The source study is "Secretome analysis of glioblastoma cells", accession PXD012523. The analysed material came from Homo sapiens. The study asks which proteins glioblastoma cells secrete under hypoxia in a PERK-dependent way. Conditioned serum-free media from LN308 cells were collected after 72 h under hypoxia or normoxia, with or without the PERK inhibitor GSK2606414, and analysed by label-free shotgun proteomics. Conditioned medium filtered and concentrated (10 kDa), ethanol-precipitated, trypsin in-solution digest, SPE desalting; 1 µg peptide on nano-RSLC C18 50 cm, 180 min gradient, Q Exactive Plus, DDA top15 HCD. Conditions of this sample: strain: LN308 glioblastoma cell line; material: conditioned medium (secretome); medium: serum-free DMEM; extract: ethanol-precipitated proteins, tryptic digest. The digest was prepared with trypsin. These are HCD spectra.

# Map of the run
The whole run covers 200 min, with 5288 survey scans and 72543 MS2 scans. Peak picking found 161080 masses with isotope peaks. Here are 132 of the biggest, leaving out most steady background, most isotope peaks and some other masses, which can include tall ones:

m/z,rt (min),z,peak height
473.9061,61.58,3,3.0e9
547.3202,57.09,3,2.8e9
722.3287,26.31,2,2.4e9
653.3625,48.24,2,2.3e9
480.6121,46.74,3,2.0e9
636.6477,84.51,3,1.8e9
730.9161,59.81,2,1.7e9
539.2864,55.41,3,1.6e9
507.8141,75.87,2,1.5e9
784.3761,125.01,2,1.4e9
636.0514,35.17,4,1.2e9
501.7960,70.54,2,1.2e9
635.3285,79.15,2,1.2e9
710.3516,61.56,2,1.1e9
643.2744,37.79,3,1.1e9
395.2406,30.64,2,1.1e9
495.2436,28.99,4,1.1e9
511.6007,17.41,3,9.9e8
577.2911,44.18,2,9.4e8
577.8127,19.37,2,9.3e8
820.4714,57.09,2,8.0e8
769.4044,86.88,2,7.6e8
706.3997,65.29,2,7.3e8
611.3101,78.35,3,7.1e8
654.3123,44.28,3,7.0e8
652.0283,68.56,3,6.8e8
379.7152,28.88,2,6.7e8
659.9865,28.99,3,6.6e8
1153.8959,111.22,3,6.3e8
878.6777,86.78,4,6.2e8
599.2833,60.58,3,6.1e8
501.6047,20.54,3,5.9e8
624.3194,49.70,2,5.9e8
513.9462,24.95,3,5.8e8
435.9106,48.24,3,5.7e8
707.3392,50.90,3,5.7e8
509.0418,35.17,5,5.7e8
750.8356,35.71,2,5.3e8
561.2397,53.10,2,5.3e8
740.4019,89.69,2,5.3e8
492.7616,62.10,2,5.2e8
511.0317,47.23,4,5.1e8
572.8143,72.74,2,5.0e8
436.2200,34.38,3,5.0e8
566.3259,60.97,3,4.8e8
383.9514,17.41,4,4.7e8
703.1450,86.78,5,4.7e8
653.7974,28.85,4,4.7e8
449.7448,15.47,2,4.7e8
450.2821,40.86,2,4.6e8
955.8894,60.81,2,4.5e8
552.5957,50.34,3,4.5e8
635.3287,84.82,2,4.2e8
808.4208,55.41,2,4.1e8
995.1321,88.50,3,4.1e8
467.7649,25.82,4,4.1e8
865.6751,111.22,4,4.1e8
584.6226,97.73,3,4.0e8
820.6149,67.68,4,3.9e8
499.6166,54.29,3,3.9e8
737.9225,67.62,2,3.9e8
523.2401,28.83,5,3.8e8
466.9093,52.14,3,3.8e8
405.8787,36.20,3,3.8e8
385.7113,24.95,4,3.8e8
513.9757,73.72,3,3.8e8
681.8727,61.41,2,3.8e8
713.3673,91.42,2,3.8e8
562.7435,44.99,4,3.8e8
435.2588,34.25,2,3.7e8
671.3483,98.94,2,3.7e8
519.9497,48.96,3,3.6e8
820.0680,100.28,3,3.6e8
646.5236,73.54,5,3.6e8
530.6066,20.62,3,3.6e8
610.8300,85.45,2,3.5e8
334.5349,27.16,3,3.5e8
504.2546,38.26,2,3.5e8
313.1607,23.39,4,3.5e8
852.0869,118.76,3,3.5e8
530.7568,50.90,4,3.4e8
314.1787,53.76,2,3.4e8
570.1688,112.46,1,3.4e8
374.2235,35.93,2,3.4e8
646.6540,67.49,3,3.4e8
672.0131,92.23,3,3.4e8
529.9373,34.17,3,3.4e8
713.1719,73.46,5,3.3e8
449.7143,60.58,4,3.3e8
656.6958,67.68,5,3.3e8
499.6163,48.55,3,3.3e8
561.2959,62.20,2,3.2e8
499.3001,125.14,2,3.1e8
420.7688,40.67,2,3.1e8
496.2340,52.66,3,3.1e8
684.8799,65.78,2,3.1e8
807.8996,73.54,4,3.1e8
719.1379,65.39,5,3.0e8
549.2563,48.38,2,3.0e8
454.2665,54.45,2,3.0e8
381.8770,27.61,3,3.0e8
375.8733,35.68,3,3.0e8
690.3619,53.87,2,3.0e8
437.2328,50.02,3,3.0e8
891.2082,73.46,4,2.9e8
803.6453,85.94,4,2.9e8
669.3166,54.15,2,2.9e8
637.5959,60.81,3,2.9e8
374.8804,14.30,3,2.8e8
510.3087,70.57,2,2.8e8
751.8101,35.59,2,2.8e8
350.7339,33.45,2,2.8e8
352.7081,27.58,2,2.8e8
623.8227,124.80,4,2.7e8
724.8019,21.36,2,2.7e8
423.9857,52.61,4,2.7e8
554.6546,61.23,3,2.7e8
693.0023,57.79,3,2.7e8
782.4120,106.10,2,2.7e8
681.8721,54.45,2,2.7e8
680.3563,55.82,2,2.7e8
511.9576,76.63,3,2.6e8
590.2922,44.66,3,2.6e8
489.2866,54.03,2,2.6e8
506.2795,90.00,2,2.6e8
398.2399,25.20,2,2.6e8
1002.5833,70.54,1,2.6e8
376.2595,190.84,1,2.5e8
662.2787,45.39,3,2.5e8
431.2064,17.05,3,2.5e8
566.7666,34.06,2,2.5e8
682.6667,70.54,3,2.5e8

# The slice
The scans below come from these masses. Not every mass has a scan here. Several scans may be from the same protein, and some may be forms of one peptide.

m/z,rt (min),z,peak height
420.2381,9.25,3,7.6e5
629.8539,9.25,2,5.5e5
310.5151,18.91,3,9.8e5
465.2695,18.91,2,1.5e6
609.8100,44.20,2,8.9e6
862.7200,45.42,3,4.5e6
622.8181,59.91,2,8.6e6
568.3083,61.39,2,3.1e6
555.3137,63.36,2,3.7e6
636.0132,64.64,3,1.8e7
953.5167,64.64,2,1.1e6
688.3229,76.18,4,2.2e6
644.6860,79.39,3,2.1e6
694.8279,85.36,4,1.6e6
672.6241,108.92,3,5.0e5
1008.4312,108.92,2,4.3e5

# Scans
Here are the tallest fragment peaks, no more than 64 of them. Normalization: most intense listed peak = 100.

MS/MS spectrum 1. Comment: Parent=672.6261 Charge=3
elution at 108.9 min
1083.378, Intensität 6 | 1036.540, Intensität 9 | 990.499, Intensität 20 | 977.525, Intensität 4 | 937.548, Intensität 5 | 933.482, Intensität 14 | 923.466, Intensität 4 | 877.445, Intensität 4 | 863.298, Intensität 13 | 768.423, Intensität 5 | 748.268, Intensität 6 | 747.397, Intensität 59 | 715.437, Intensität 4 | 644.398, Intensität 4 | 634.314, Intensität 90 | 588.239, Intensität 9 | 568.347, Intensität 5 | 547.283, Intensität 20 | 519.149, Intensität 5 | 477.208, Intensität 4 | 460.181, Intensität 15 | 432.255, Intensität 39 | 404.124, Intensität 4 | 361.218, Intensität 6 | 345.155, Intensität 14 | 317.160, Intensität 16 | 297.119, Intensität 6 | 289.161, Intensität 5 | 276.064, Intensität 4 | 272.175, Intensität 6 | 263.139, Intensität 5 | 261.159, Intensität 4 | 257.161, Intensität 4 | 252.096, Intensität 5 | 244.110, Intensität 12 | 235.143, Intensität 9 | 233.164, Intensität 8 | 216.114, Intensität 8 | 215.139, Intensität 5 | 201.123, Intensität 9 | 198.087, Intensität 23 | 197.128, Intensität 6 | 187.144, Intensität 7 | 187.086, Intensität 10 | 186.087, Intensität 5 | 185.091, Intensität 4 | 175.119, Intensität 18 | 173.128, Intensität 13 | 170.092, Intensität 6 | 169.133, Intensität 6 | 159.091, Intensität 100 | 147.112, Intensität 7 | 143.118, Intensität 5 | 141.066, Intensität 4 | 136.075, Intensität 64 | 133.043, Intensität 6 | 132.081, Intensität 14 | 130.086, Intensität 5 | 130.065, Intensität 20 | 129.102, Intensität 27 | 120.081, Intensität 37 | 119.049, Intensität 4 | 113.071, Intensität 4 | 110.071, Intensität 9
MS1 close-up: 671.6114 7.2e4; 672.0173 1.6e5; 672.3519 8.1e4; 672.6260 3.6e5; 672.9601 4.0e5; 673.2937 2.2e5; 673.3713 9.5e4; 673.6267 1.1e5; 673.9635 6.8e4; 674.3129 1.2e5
Annotation: 175.119: y1 +R | 361.218: y3 +SV | 432.255: y4 +A | 547.283: y5 +D | 634.314: y6 +S | 747.397: y7 +L | 933.482: y8 +W | 990.499: y9 +G | 141.066: b1 +(+26)-N | 198.087: b2 +G | 345.155: b3 +F | 460.181: b4 +D | 588.239: b5 +Q | 748.268: b6 +C(cam) | 863.298: b7 +D | 1083.378: b9 +YG | 257.161: y2-NH3 | 113.071: a1 | 170.092: a2 | 317.160: a3 | 173.128: internal-LS-CO | 201.123: internal-LS | 276.064: internal-C(cam)D | 404.124: internal-DQC(cam) | 519.149: internal-DQC(cam)D | 120.081: imm. F | 133.043: imm. C(cam) | 136.075: imm. Y | 159.091: imm. W
Proposed sequence: (+26)-NGFDQC(cam)DYGWLSDASVR - probable
Protein: Versican core protein (VCAN, P13611)

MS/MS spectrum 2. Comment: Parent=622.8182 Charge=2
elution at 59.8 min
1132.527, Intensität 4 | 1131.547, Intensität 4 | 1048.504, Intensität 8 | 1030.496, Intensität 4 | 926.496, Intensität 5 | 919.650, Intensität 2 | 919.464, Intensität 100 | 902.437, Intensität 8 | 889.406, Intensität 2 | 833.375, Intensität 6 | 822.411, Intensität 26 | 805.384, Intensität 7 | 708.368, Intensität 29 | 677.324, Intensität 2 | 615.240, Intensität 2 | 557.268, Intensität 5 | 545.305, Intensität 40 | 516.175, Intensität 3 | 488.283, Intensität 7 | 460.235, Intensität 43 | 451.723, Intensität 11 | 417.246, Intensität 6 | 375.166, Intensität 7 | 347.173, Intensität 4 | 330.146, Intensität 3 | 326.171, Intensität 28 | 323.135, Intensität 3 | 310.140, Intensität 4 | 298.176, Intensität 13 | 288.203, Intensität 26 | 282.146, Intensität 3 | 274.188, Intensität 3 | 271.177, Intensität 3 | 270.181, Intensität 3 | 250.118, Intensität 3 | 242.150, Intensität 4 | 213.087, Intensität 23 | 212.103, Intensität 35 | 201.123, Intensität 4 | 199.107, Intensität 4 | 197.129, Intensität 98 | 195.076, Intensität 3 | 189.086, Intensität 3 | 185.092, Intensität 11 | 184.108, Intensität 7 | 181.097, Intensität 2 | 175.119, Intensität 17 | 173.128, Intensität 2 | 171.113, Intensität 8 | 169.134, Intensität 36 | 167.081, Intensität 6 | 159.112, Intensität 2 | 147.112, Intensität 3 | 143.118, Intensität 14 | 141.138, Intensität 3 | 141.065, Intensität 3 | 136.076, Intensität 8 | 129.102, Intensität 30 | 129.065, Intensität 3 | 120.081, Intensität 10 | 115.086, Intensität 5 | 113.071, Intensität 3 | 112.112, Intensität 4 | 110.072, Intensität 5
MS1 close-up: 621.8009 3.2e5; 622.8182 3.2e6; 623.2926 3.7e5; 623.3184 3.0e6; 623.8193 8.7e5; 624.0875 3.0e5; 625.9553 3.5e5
Annotation: 175.119: y1 +R | 288.203: y2 +I | 417.246: y3 +E | 488.283: y4 +A | 545.305: y5 +G | 708.368: y6 +Y | 822.411: y7 +N | 919.464: y8 +P | 460.235: y8(2+) | 1048.504: y9 +E | 197.129: b2 +(+26)-LG | 326.171: b3 +E | 271.177: y2-NH3 | 805.384: y7-NH3 | 902.437: y8-NH3 | 451.723: y8-NH3(2+) | 1030.496: y9-H2O | 112.112: a1 | 169.134: a2 | 298.176: a3 | 129.065: internal-GA | 184.108: internal-PN-CO | 212.103: internal-PN | 375.166: internal-PNY | 136.076: imm. Y
Proposed sequence: (+26)-LGEPNYGAEIR - likely
Protein: Versican core protein (VCAN, P13611), if the peptide is right

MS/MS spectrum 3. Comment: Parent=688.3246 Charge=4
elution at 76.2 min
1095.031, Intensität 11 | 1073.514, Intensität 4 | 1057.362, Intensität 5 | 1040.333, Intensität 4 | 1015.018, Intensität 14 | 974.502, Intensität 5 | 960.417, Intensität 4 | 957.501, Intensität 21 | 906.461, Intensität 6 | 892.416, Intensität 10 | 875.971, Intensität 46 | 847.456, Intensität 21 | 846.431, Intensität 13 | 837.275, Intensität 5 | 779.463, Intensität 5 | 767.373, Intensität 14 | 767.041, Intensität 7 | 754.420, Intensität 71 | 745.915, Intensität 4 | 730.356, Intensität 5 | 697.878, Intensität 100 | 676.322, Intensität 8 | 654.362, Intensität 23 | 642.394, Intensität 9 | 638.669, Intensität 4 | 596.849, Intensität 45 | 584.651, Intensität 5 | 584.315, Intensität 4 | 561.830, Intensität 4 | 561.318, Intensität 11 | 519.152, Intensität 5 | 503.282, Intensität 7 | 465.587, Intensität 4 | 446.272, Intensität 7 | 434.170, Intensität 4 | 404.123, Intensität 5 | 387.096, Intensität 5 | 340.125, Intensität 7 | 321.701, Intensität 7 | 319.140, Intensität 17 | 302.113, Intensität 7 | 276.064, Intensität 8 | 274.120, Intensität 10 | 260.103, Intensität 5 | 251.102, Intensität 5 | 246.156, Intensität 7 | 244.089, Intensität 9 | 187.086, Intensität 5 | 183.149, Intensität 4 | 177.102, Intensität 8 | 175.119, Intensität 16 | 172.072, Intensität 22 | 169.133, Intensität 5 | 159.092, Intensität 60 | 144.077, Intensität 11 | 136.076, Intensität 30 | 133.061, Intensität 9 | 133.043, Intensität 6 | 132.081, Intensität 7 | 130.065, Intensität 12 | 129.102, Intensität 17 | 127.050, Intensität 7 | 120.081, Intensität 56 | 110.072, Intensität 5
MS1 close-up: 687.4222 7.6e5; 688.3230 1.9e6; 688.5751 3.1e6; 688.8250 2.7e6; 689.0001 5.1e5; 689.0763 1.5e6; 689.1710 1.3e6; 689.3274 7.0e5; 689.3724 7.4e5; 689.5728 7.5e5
Annotation: 175.119: y1 +R | 246.156: y2 +A | 446.272: y4 +TV | 642.394: y6 +PV | 321.701: y6(2+) | 596.849: y11(2+) | 654.362: y12(2+) +D | 697.878: y13(2+) +S | 465.587: y13(3+) | 754.420: y14(2+) +L | 503.282: y14(3+) | 847.456: y15(2+) +W | 875.971: y16(2+) +G | 584.315: y16(3+) | 957.501: y17(2+) +Y | 638.669: y17(3+) | 1015.018: y18(2+) +D | 1095.031: y19(2+) +C(cam) | 730.356: y19(3+) | 172.072: b2 +NG | 319.140: b3 +F | 434.170: b4 +D | 837.275: b7 +QC(cam)D | 1057.362: b9 +YG | 745.915: y14-NH3(2+) | 302.113: b3-NH3 | 1040.333: b9-NH3 | 144.077: a2 | 276.064: internal-C(cam)D | 404.123: internal-DQC(cam) | 519.152: internal-DQC(cam)D | 110.072: imm. H | 120.081: imm. F | 133.043: imm. C(cam) | 136.076: imm. Y | 159.092: imm. W | 584.651: y16(3+) 13C
Proposed sequence: NGFDQC(cam)DYGWLSDASVRHPVTVAR - confident
Protein: Versican core protein (VCAN, P13611)

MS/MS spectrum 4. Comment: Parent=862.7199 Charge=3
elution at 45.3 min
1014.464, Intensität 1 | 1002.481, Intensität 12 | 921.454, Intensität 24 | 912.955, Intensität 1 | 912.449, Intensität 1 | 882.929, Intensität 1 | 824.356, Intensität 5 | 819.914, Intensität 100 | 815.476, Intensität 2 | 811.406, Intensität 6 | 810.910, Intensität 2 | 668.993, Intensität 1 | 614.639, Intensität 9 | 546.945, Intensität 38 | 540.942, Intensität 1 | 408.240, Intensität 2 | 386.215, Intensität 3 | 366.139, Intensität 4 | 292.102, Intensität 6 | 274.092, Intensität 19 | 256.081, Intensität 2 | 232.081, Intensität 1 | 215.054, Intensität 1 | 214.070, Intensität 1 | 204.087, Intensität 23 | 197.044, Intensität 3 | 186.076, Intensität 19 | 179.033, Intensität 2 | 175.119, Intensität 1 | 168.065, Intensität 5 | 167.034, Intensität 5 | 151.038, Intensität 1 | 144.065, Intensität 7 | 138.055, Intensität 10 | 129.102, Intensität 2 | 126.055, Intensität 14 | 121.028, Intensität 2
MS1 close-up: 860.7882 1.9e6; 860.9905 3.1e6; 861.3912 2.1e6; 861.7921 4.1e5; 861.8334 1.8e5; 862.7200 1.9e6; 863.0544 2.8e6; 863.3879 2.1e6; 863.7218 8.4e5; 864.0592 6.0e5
Annotation: -
Proposed sequence: no peptide assigned

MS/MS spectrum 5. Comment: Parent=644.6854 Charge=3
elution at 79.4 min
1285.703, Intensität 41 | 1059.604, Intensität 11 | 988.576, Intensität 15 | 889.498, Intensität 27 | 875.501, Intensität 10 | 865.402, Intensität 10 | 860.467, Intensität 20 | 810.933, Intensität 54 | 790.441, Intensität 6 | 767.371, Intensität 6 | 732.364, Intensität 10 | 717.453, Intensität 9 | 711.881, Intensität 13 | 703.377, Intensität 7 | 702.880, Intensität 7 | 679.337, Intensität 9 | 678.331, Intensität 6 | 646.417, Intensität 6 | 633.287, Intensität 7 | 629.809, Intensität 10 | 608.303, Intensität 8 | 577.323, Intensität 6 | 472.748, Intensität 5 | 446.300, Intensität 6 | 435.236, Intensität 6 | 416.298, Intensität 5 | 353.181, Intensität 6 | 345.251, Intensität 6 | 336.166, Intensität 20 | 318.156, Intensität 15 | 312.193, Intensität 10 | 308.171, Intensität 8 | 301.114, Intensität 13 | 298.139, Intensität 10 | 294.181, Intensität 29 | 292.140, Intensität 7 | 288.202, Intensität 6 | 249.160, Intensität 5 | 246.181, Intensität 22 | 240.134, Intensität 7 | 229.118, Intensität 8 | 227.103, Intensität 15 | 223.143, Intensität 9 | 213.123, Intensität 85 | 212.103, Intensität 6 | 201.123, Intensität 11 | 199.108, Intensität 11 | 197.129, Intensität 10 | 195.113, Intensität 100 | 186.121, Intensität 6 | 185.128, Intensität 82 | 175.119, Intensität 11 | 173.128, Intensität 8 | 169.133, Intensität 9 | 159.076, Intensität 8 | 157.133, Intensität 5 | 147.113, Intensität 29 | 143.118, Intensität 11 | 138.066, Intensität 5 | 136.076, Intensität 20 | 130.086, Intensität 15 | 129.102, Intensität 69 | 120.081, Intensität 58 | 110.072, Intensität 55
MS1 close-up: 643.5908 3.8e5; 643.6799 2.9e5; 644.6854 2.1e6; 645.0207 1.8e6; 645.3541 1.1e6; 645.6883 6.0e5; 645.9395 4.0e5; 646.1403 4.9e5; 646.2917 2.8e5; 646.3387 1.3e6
Annotation: 147.113: y1 +K | 246.181: y2 +V | 345.251: y3 +V | 173.128: y3(2+) | 446.300: y4 +T | 646.417: y6 +SL | 717.453: y7 +A | 889.498: y9 +GD | 988.576: y10 +V | 1059.604: y11 +A | 1285.703: y13 +PE | 711.881: y14(2+) +H | 810.933: y16(2+) +PT | 860.467: y17(2+) +V | 213.123: b2 +(+26)-VS | 312.193: b3 +V | 472.748: b9(2+) | 608.303: b12(2+) +VGD | 129.102: y1-H2O | 130.086: y1-NH3 | 702.880: y14-H2O(2+) | 703.377: y14-NH3(2+) | 195.113: b2-H2O | 294.181: b3-H2O | 678.331: b14-H2O(2+) | 185.128: a2 | 159.076: internal-AS | 169.133: internal-VP-CO | 197.129: internal-VP | 199.108: internal-PT | 201.123: internal-SL | 227.103: internal-PE | 298.139: internal-PEA | 318.156: internal-PTH-H2O | 336.166: internal-PTH | 435.236: internal-VPTH | 110.072: imm. H
Proposed sequence: (+26)-VSVPTHPEAVGDASLTVVK - probable
Protein: Versican core protein (VCAN, P13611)

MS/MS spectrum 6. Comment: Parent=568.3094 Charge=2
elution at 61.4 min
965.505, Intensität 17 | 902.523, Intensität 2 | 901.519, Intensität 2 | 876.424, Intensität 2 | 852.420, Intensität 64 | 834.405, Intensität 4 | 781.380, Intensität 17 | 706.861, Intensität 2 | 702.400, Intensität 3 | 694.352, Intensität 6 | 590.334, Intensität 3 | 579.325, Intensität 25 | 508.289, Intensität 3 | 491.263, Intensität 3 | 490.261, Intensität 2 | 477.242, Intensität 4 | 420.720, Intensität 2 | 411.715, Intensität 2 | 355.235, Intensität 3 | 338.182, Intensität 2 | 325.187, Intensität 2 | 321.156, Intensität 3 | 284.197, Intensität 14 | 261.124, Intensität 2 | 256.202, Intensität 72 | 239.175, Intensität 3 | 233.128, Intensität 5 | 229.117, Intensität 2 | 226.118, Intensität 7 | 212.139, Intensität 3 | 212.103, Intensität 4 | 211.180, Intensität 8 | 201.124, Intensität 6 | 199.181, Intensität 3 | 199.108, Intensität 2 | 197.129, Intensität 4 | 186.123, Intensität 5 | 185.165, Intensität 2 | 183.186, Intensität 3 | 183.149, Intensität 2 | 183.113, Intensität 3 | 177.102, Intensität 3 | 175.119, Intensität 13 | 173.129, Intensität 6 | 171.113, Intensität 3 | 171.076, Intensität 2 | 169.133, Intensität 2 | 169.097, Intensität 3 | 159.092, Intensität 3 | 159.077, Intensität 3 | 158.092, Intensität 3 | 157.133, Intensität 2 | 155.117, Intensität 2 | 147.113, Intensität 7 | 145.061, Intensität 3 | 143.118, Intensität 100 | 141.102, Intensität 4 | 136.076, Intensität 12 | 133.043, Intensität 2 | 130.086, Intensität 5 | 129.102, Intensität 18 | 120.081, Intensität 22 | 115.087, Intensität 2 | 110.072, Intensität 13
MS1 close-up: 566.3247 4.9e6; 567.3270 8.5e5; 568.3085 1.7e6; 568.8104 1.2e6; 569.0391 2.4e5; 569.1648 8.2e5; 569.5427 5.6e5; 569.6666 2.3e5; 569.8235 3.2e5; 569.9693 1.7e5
Annotation: 175.119: y1 +R | 338.182: y2 +Y | 508.289: y4 +GL | 579.325: y5 +A | 694.352: y6 +D | 781.380: y7 +S | 852.420: y8 +A | 965.505: y9 +L | 171.113: b1 +(cam)-L | 284.197: b2 +L | 355.235: b3 +A | 158.092: y1-NH3 | 321.156: y2-NH3 | 491.263: y4-NH3 | 834.405: y8-H2O | 143.118: a1 | 256.202: a2 | 159.077: internal-AS | 136.076: imm. Y
Proposed sequence: (cam)-LLASDAGLYR - probable
Protein: Versican core protein (VCAN, P13611)

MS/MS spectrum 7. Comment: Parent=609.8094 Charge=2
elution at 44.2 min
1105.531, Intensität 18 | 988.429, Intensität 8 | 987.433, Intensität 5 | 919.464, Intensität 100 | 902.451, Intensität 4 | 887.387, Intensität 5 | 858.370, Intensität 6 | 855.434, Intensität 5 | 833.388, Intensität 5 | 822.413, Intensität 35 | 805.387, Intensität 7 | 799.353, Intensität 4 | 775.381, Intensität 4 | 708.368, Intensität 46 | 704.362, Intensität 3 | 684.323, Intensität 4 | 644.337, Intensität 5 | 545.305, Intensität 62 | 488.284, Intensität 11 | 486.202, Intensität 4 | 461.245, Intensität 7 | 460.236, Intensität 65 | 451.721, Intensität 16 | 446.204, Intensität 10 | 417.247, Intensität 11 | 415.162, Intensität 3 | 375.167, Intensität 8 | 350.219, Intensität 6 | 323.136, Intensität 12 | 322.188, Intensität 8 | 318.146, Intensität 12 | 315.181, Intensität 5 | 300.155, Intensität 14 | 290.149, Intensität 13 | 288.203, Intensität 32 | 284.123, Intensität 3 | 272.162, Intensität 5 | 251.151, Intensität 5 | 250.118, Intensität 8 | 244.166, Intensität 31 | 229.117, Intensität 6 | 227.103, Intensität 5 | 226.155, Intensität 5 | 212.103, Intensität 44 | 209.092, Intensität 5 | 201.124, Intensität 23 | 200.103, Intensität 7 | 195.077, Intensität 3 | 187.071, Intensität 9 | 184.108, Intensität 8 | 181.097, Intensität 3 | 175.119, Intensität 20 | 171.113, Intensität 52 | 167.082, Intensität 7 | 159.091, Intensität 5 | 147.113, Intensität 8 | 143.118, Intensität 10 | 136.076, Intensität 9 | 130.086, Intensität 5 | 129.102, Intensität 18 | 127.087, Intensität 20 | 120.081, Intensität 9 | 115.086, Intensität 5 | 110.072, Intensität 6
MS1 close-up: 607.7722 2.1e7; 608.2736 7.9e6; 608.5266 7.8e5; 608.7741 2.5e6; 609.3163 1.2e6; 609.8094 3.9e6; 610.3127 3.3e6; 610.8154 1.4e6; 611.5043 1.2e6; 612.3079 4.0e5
Annotation: 175.119: y1 +R | 288.203: y2 +I | 417.247: y3 +E | 488.284: y4 +A | 545.305: y5 +G | 708.368: y6 +Y | 822.413: y7 +N | 919.464: y8 +P | 460.236: y8(2+) | 1105.531: y10 +GE | 171.113: b2 +LG | 300.155: b3 +E | 805.387: y7-NH3 | 451.721: y8-NH3(2+) | 143.118: a2 | 272.162: a3 | 184.108: internal-PN-CO | 187.071: internal-GE | 209.092: internal-EP-H2O | 212.103: internal-PN | 227.103: internal-EP | 284.123: internal-GEP | 375.167: internal-PNY | 136.076: imm. Y
Proposed sequence: LGEPNYGAEIR - confident
Protein: Versican core protein (VCAN, P13611)

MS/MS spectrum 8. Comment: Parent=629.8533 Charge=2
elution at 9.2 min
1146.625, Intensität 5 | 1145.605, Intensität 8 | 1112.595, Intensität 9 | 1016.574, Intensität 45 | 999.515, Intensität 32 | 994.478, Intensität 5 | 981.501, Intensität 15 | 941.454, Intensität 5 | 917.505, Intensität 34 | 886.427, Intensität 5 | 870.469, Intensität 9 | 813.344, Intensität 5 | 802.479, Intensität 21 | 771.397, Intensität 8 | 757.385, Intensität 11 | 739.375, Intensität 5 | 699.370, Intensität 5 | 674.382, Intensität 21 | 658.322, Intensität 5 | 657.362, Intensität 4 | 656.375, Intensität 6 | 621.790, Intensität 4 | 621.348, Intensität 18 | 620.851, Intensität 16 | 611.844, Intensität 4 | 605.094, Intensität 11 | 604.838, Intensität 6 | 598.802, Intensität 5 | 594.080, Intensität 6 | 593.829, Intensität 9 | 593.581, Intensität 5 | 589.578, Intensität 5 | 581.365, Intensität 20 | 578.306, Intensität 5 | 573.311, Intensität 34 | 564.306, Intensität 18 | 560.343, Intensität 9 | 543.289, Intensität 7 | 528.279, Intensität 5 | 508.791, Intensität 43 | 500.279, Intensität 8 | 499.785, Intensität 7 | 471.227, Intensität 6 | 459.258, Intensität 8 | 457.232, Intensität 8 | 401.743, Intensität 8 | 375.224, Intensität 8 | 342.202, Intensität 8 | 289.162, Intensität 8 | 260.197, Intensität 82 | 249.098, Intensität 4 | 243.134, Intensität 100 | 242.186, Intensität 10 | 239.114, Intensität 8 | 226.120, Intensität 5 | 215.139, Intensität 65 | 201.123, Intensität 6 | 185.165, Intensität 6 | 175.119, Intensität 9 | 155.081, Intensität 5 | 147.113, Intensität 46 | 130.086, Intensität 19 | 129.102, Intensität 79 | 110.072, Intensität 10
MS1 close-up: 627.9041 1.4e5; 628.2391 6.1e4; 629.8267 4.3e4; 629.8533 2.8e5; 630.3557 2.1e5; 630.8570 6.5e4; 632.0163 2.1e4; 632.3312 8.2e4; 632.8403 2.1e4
Annotation: 147.113: y1 +K | 260.197: y2 +L | 375.224: y3 +D | 560.343: y5 +GK | 674.382: y6 +N | 802.479: y7 +K | 401.743: y7(2+) | 917.505: y8 +D | 459.258: y8(2+) | 1016.574: y9 +V | 508.791: y9(2+) | 573.311: y10(2+) +E | 243.134: b2 +IE | 342.202: b3 +V | 457.232: b4 +D | 699.370: b6 +KN | 999.515: b9 +GKD | 1112.595: b10 +L | 129.102: y1-H2O | 130.086: y1-NH3 | 242.186: y2-H2O | 656.375: y6-H2O | 657.362: y6-NH3 | 499.785: y9-H2O(2+) | 500.279: y9-NH3(2+) | 564.306: y10-H2O(2+) | 981.501: b9-H2O | 215.139: a2 | 620.851: parent-H2O(2+) | 621.348: parent-H2O(2+) 13C
Proposed sequence: IEVDKNGKDLK - confident
Protein: Versican core protein (VCAN, P13611)

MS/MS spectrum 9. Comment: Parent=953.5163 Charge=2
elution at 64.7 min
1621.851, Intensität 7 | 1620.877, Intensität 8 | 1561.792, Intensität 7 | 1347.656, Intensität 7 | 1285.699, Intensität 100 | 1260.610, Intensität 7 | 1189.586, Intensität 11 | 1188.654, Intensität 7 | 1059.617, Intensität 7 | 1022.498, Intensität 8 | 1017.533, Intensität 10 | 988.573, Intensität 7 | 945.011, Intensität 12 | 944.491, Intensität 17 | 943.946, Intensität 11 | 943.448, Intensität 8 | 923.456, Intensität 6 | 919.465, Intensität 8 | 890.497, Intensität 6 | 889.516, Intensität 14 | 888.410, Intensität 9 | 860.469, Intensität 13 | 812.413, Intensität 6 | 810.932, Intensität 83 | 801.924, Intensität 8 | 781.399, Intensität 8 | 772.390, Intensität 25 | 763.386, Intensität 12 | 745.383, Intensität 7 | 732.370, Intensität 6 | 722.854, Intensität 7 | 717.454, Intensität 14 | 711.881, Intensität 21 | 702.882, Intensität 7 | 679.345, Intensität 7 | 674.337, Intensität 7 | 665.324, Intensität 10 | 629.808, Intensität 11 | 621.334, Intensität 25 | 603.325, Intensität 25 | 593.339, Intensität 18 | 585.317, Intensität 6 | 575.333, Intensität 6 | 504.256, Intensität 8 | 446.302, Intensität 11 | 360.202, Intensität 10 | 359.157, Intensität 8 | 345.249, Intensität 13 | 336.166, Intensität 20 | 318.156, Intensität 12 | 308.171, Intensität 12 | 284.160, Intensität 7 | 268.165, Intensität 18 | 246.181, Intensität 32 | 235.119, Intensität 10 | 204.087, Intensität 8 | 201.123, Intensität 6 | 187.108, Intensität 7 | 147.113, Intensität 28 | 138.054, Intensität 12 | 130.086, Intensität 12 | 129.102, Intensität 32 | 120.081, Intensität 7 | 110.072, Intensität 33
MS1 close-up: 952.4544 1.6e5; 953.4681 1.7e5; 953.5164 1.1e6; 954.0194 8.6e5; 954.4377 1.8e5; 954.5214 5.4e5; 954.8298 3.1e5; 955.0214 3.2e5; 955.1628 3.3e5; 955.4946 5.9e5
Relative to scan 5, this peptide measures about 26.02 Da lighter. Shared peaks include that scan's y7, y9, y10, y11, y13, y14(2+), y16(2+) and y17(2+). Shifted by that mass: scan 5's b2 to 187.108.
Annotation: 147.113: y1 +K | 246.181: y2 +V | 345.249: y3 +V | 446.302: y4 +T | 717.454: y7 +ASL | 889.516: y9 +GD | 988.573: y10 +V | 1059.617: y11 +A | 1188.654: y12 +E | 1285.699: y13 +P | 711.881: y14(2+) +H | 1620.877: y16 +PT | 810.932: y16(2+) | 860.469: y17(2+) +V | 187.108: b2 +VS | 621.334: b6 | 1017.533: b10 | 1189.586: b12 +GD | 1260.610: b13 +A | 1347.656: b14 +S | 674.337: b14(2+) | 1561.792: b16 +LT | 781.399: b16(2+) | 129.102: y1-H2O | 130.086: y1-NH3 | 702.882: y14-H2O(2+) | 801.924: y16-H2O(2+) | 268.165: b3-H2O | 603.325: b6-H2O | 665.324: b14-H2O(2+) | 772.390: b16-H2O(2+) | 593.339: a6 | 945.011: parent-NH3(2+) | 201.123: internal-SL | 235.119: internal-HP | 284.160: internal-SVP | 318.156: internal-PTH-H2O | 336.166: internal-PTH | 110.072: imm. H
Proposed sequence: VSVPTHPEAVGDASLTVVK - confident
Protein: Versican core protein (VCAN, P13611)

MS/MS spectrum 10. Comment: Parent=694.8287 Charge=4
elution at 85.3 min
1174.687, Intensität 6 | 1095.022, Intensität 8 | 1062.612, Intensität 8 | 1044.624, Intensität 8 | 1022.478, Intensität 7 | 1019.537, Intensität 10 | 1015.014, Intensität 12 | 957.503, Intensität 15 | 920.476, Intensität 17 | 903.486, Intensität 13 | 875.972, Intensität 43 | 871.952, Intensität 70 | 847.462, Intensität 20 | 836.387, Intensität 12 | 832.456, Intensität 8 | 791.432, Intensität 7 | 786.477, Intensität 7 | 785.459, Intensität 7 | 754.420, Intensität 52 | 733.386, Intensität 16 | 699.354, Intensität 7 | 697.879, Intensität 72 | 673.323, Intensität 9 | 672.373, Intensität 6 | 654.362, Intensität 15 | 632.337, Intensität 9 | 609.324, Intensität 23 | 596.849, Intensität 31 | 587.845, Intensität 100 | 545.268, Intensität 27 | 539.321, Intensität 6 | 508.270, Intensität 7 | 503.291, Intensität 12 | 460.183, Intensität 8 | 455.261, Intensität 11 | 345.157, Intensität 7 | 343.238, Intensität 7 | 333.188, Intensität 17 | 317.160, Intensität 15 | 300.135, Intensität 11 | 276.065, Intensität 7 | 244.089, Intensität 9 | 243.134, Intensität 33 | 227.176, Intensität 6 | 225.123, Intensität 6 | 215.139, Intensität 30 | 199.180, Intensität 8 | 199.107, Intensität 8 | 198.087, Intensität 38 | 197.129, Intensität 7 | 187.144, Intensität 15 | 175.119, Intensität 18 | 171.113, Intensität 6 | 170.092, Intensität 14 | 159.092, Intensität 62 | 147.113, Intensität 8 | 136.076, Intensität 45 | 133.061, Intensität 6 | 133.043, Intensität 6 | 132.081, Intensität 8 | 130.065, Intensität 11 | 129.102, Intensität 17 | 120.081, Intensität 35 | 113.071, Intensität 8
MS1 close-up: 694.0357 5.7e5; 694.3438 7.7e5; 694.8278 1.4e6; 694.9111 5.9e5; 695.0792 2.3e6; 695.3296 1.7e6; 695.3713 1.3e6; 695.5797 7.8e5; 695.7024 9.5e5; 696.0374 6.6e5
Compared with scan 3, this peptide measures about 26.02 Da heavier. The peaks in common include that scan's y12(2+), y13(2+), y14(2+), y15(2+), y16(2+), y17(2+), y18(2+) and y19(2+). Shifted by that mass: scan 3's b2 to 198.087, b3 to 345.157, b4 to 460.183.
Annotation: 175.119: y1 +R | 596.849: y11(2+) | 654.362: y12(2+) +D | 697.879: y13(2+) +S | 754.420: y14(2+) +L | 847.462: y15(2+) +W | 875.972: y16(2+) +G | 957.503: y17(2+) +Y | 1015.014: y18(2+) +D | 1095.022: y19(2+) +C(cam) | 198.087: b2 +(+26)-NG | 345.157: b3 +F | 460.183: b4 +D | 1174.687: y11-H2O | 587.845: y11-H2O(2+) | 113.071: a1 | 170.092: a2 | 317.160: a3 | 171.113: internal-VA | 197.129: internal-PV | 276.065: internal-C(cam)D | 120.081: imm. F | 133.043: imm. C(cam) | 136.076: imm. Y | 159.092: imm. W
Proposed sequence: (+26)-NGFDQC(cam)DYGWLSDASVRHPVTVAR - likely
Protein: Versican core protein (VCAN, P13611), if the peptide is right

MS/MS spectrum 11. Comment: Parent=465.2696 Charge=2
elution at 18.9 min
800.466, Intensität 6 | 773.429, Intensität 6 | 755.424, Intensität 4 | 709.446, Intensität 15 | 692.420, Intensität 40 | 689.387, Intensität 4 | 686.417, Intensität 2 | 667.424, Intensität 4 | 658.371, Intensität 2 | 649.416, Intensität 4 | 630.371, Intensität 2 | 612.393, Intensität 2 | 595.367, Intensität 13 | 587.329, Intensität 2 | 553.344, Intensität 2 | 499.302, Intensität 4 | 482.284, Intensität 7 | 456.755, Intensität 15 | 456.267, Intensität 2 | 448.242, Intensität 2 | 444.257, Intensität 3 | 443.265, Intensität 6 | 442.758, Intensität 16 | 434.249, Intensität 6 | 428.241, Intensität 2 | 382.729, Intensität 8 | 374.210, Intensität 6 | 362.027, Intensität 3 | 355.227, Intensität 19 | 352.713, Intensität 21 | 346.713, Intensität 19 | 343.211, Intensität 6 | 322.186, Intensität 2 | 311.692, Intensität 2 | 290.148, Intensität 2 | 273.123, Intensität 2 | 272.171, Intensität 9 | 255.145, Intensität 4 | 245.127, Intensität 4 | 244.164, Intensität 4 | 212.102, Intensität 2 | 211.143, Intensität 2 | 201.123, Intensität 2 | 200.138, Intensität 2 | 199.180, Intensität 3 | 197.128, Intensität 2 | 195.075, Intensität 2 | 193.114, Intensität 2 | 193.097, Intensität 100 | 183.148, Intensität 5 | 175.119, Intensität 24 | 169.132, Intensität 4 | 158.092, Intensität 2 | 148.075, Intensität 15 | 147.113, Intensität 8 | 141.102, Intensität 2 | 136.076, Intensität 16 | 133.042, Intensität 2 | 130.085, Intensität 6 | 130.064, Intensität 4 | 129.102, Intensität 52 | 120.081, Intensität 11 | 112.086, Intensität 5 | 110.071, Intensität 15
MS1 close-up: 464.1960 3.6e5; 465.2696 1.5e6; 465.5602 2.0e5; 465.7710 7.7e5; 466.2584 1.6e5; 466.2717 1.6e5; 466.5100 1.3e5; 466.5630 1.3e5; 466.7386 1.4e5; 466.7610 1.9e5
Annotation: 175.119: y1 +R | 272.171: y2 +P | 343.211: y3 +A | 499.302: y4 +R | 612.393: y5 +I | 709.446: y6 +P | 355.227: y6(2+) | 587.329: b4 | 658.371: b5 +A | 755.424: b6 +P | 158.092: y1-NH3 | 255.145: y2-NH3 | 482.284: y4-NH3 | 595.367: y5-NH3 | 692.420: y6-NH3 | 346.713: y6-NH3(2+) | 193.097: a1 | 290.148: a2 | 630.371: a5 | 456.267: parent-H2O(2+) | 456.755: parent-NH3(2+) | 183.148: internal-PI-CO | 211.143: internal-PI | 112.086: imm. R-NH3 | 136.076: imm. Y
Proposed sequence: (cam)-YPIRAPR - probable
Protein: Versican core protein (VCAN, P13611)

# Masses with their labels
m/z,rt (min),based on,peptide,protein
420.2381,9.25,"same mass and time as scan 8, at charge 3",IEVDKNGKDLK,VCAN
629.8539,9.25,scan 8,IEVDKNGKDLK,VCAN
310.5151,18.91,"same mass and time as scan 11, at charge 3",(cam)-YPIRAPR,VCAN
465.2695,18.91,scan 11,(cam)-YPIRAPR,VCAN
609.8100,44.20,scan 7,LGEPNYGAEIR,VCAN
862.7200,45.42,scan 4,unknown,-
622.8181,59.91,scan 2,(+26)-LGEPNYGAEIR (uncertain),"VCAN, if the peptide is right"
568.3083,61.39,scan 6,(cam)-LLASDAGLYR,VCAN
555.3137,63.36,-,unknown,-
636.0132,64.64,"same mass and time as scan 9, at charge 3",VSVPTHPEAVGDASLTVVK,VCAN
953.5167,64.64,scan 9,VSVPTHPEAVGDASLTVVK,VCAN
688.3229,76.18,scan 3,NGFDQC(cam)DYGWLSDASVRHPVTVAR,VCAN
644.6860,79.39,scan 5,(+26)-VSVPTHPEAVGDASLTVVK,VCAN
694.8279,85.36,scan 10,(+26)-NGFDQC(cam)DYGWLSDASVRHPVTVAR (uncertain),"VCAN, if the peptide is right"
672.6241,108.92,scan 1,(+26)-NGFDQC(cam)DYGWLSDASVR,VCAN
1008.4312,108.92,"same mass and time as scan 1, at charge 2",(+26)-NGFDQC(cam)DYGWLSDASVR,VCAN

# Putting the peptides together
- Scans 1, 3, 5, 6, 7, 8, 9 and 11: 7 peptides of Versican core protein (VCAN, P13611). These scans cover residues 69-79, 101-129, 208-214, 289-312 and 1912-1922 of its 3396 residues. Scans 2 and 10 may belong here too.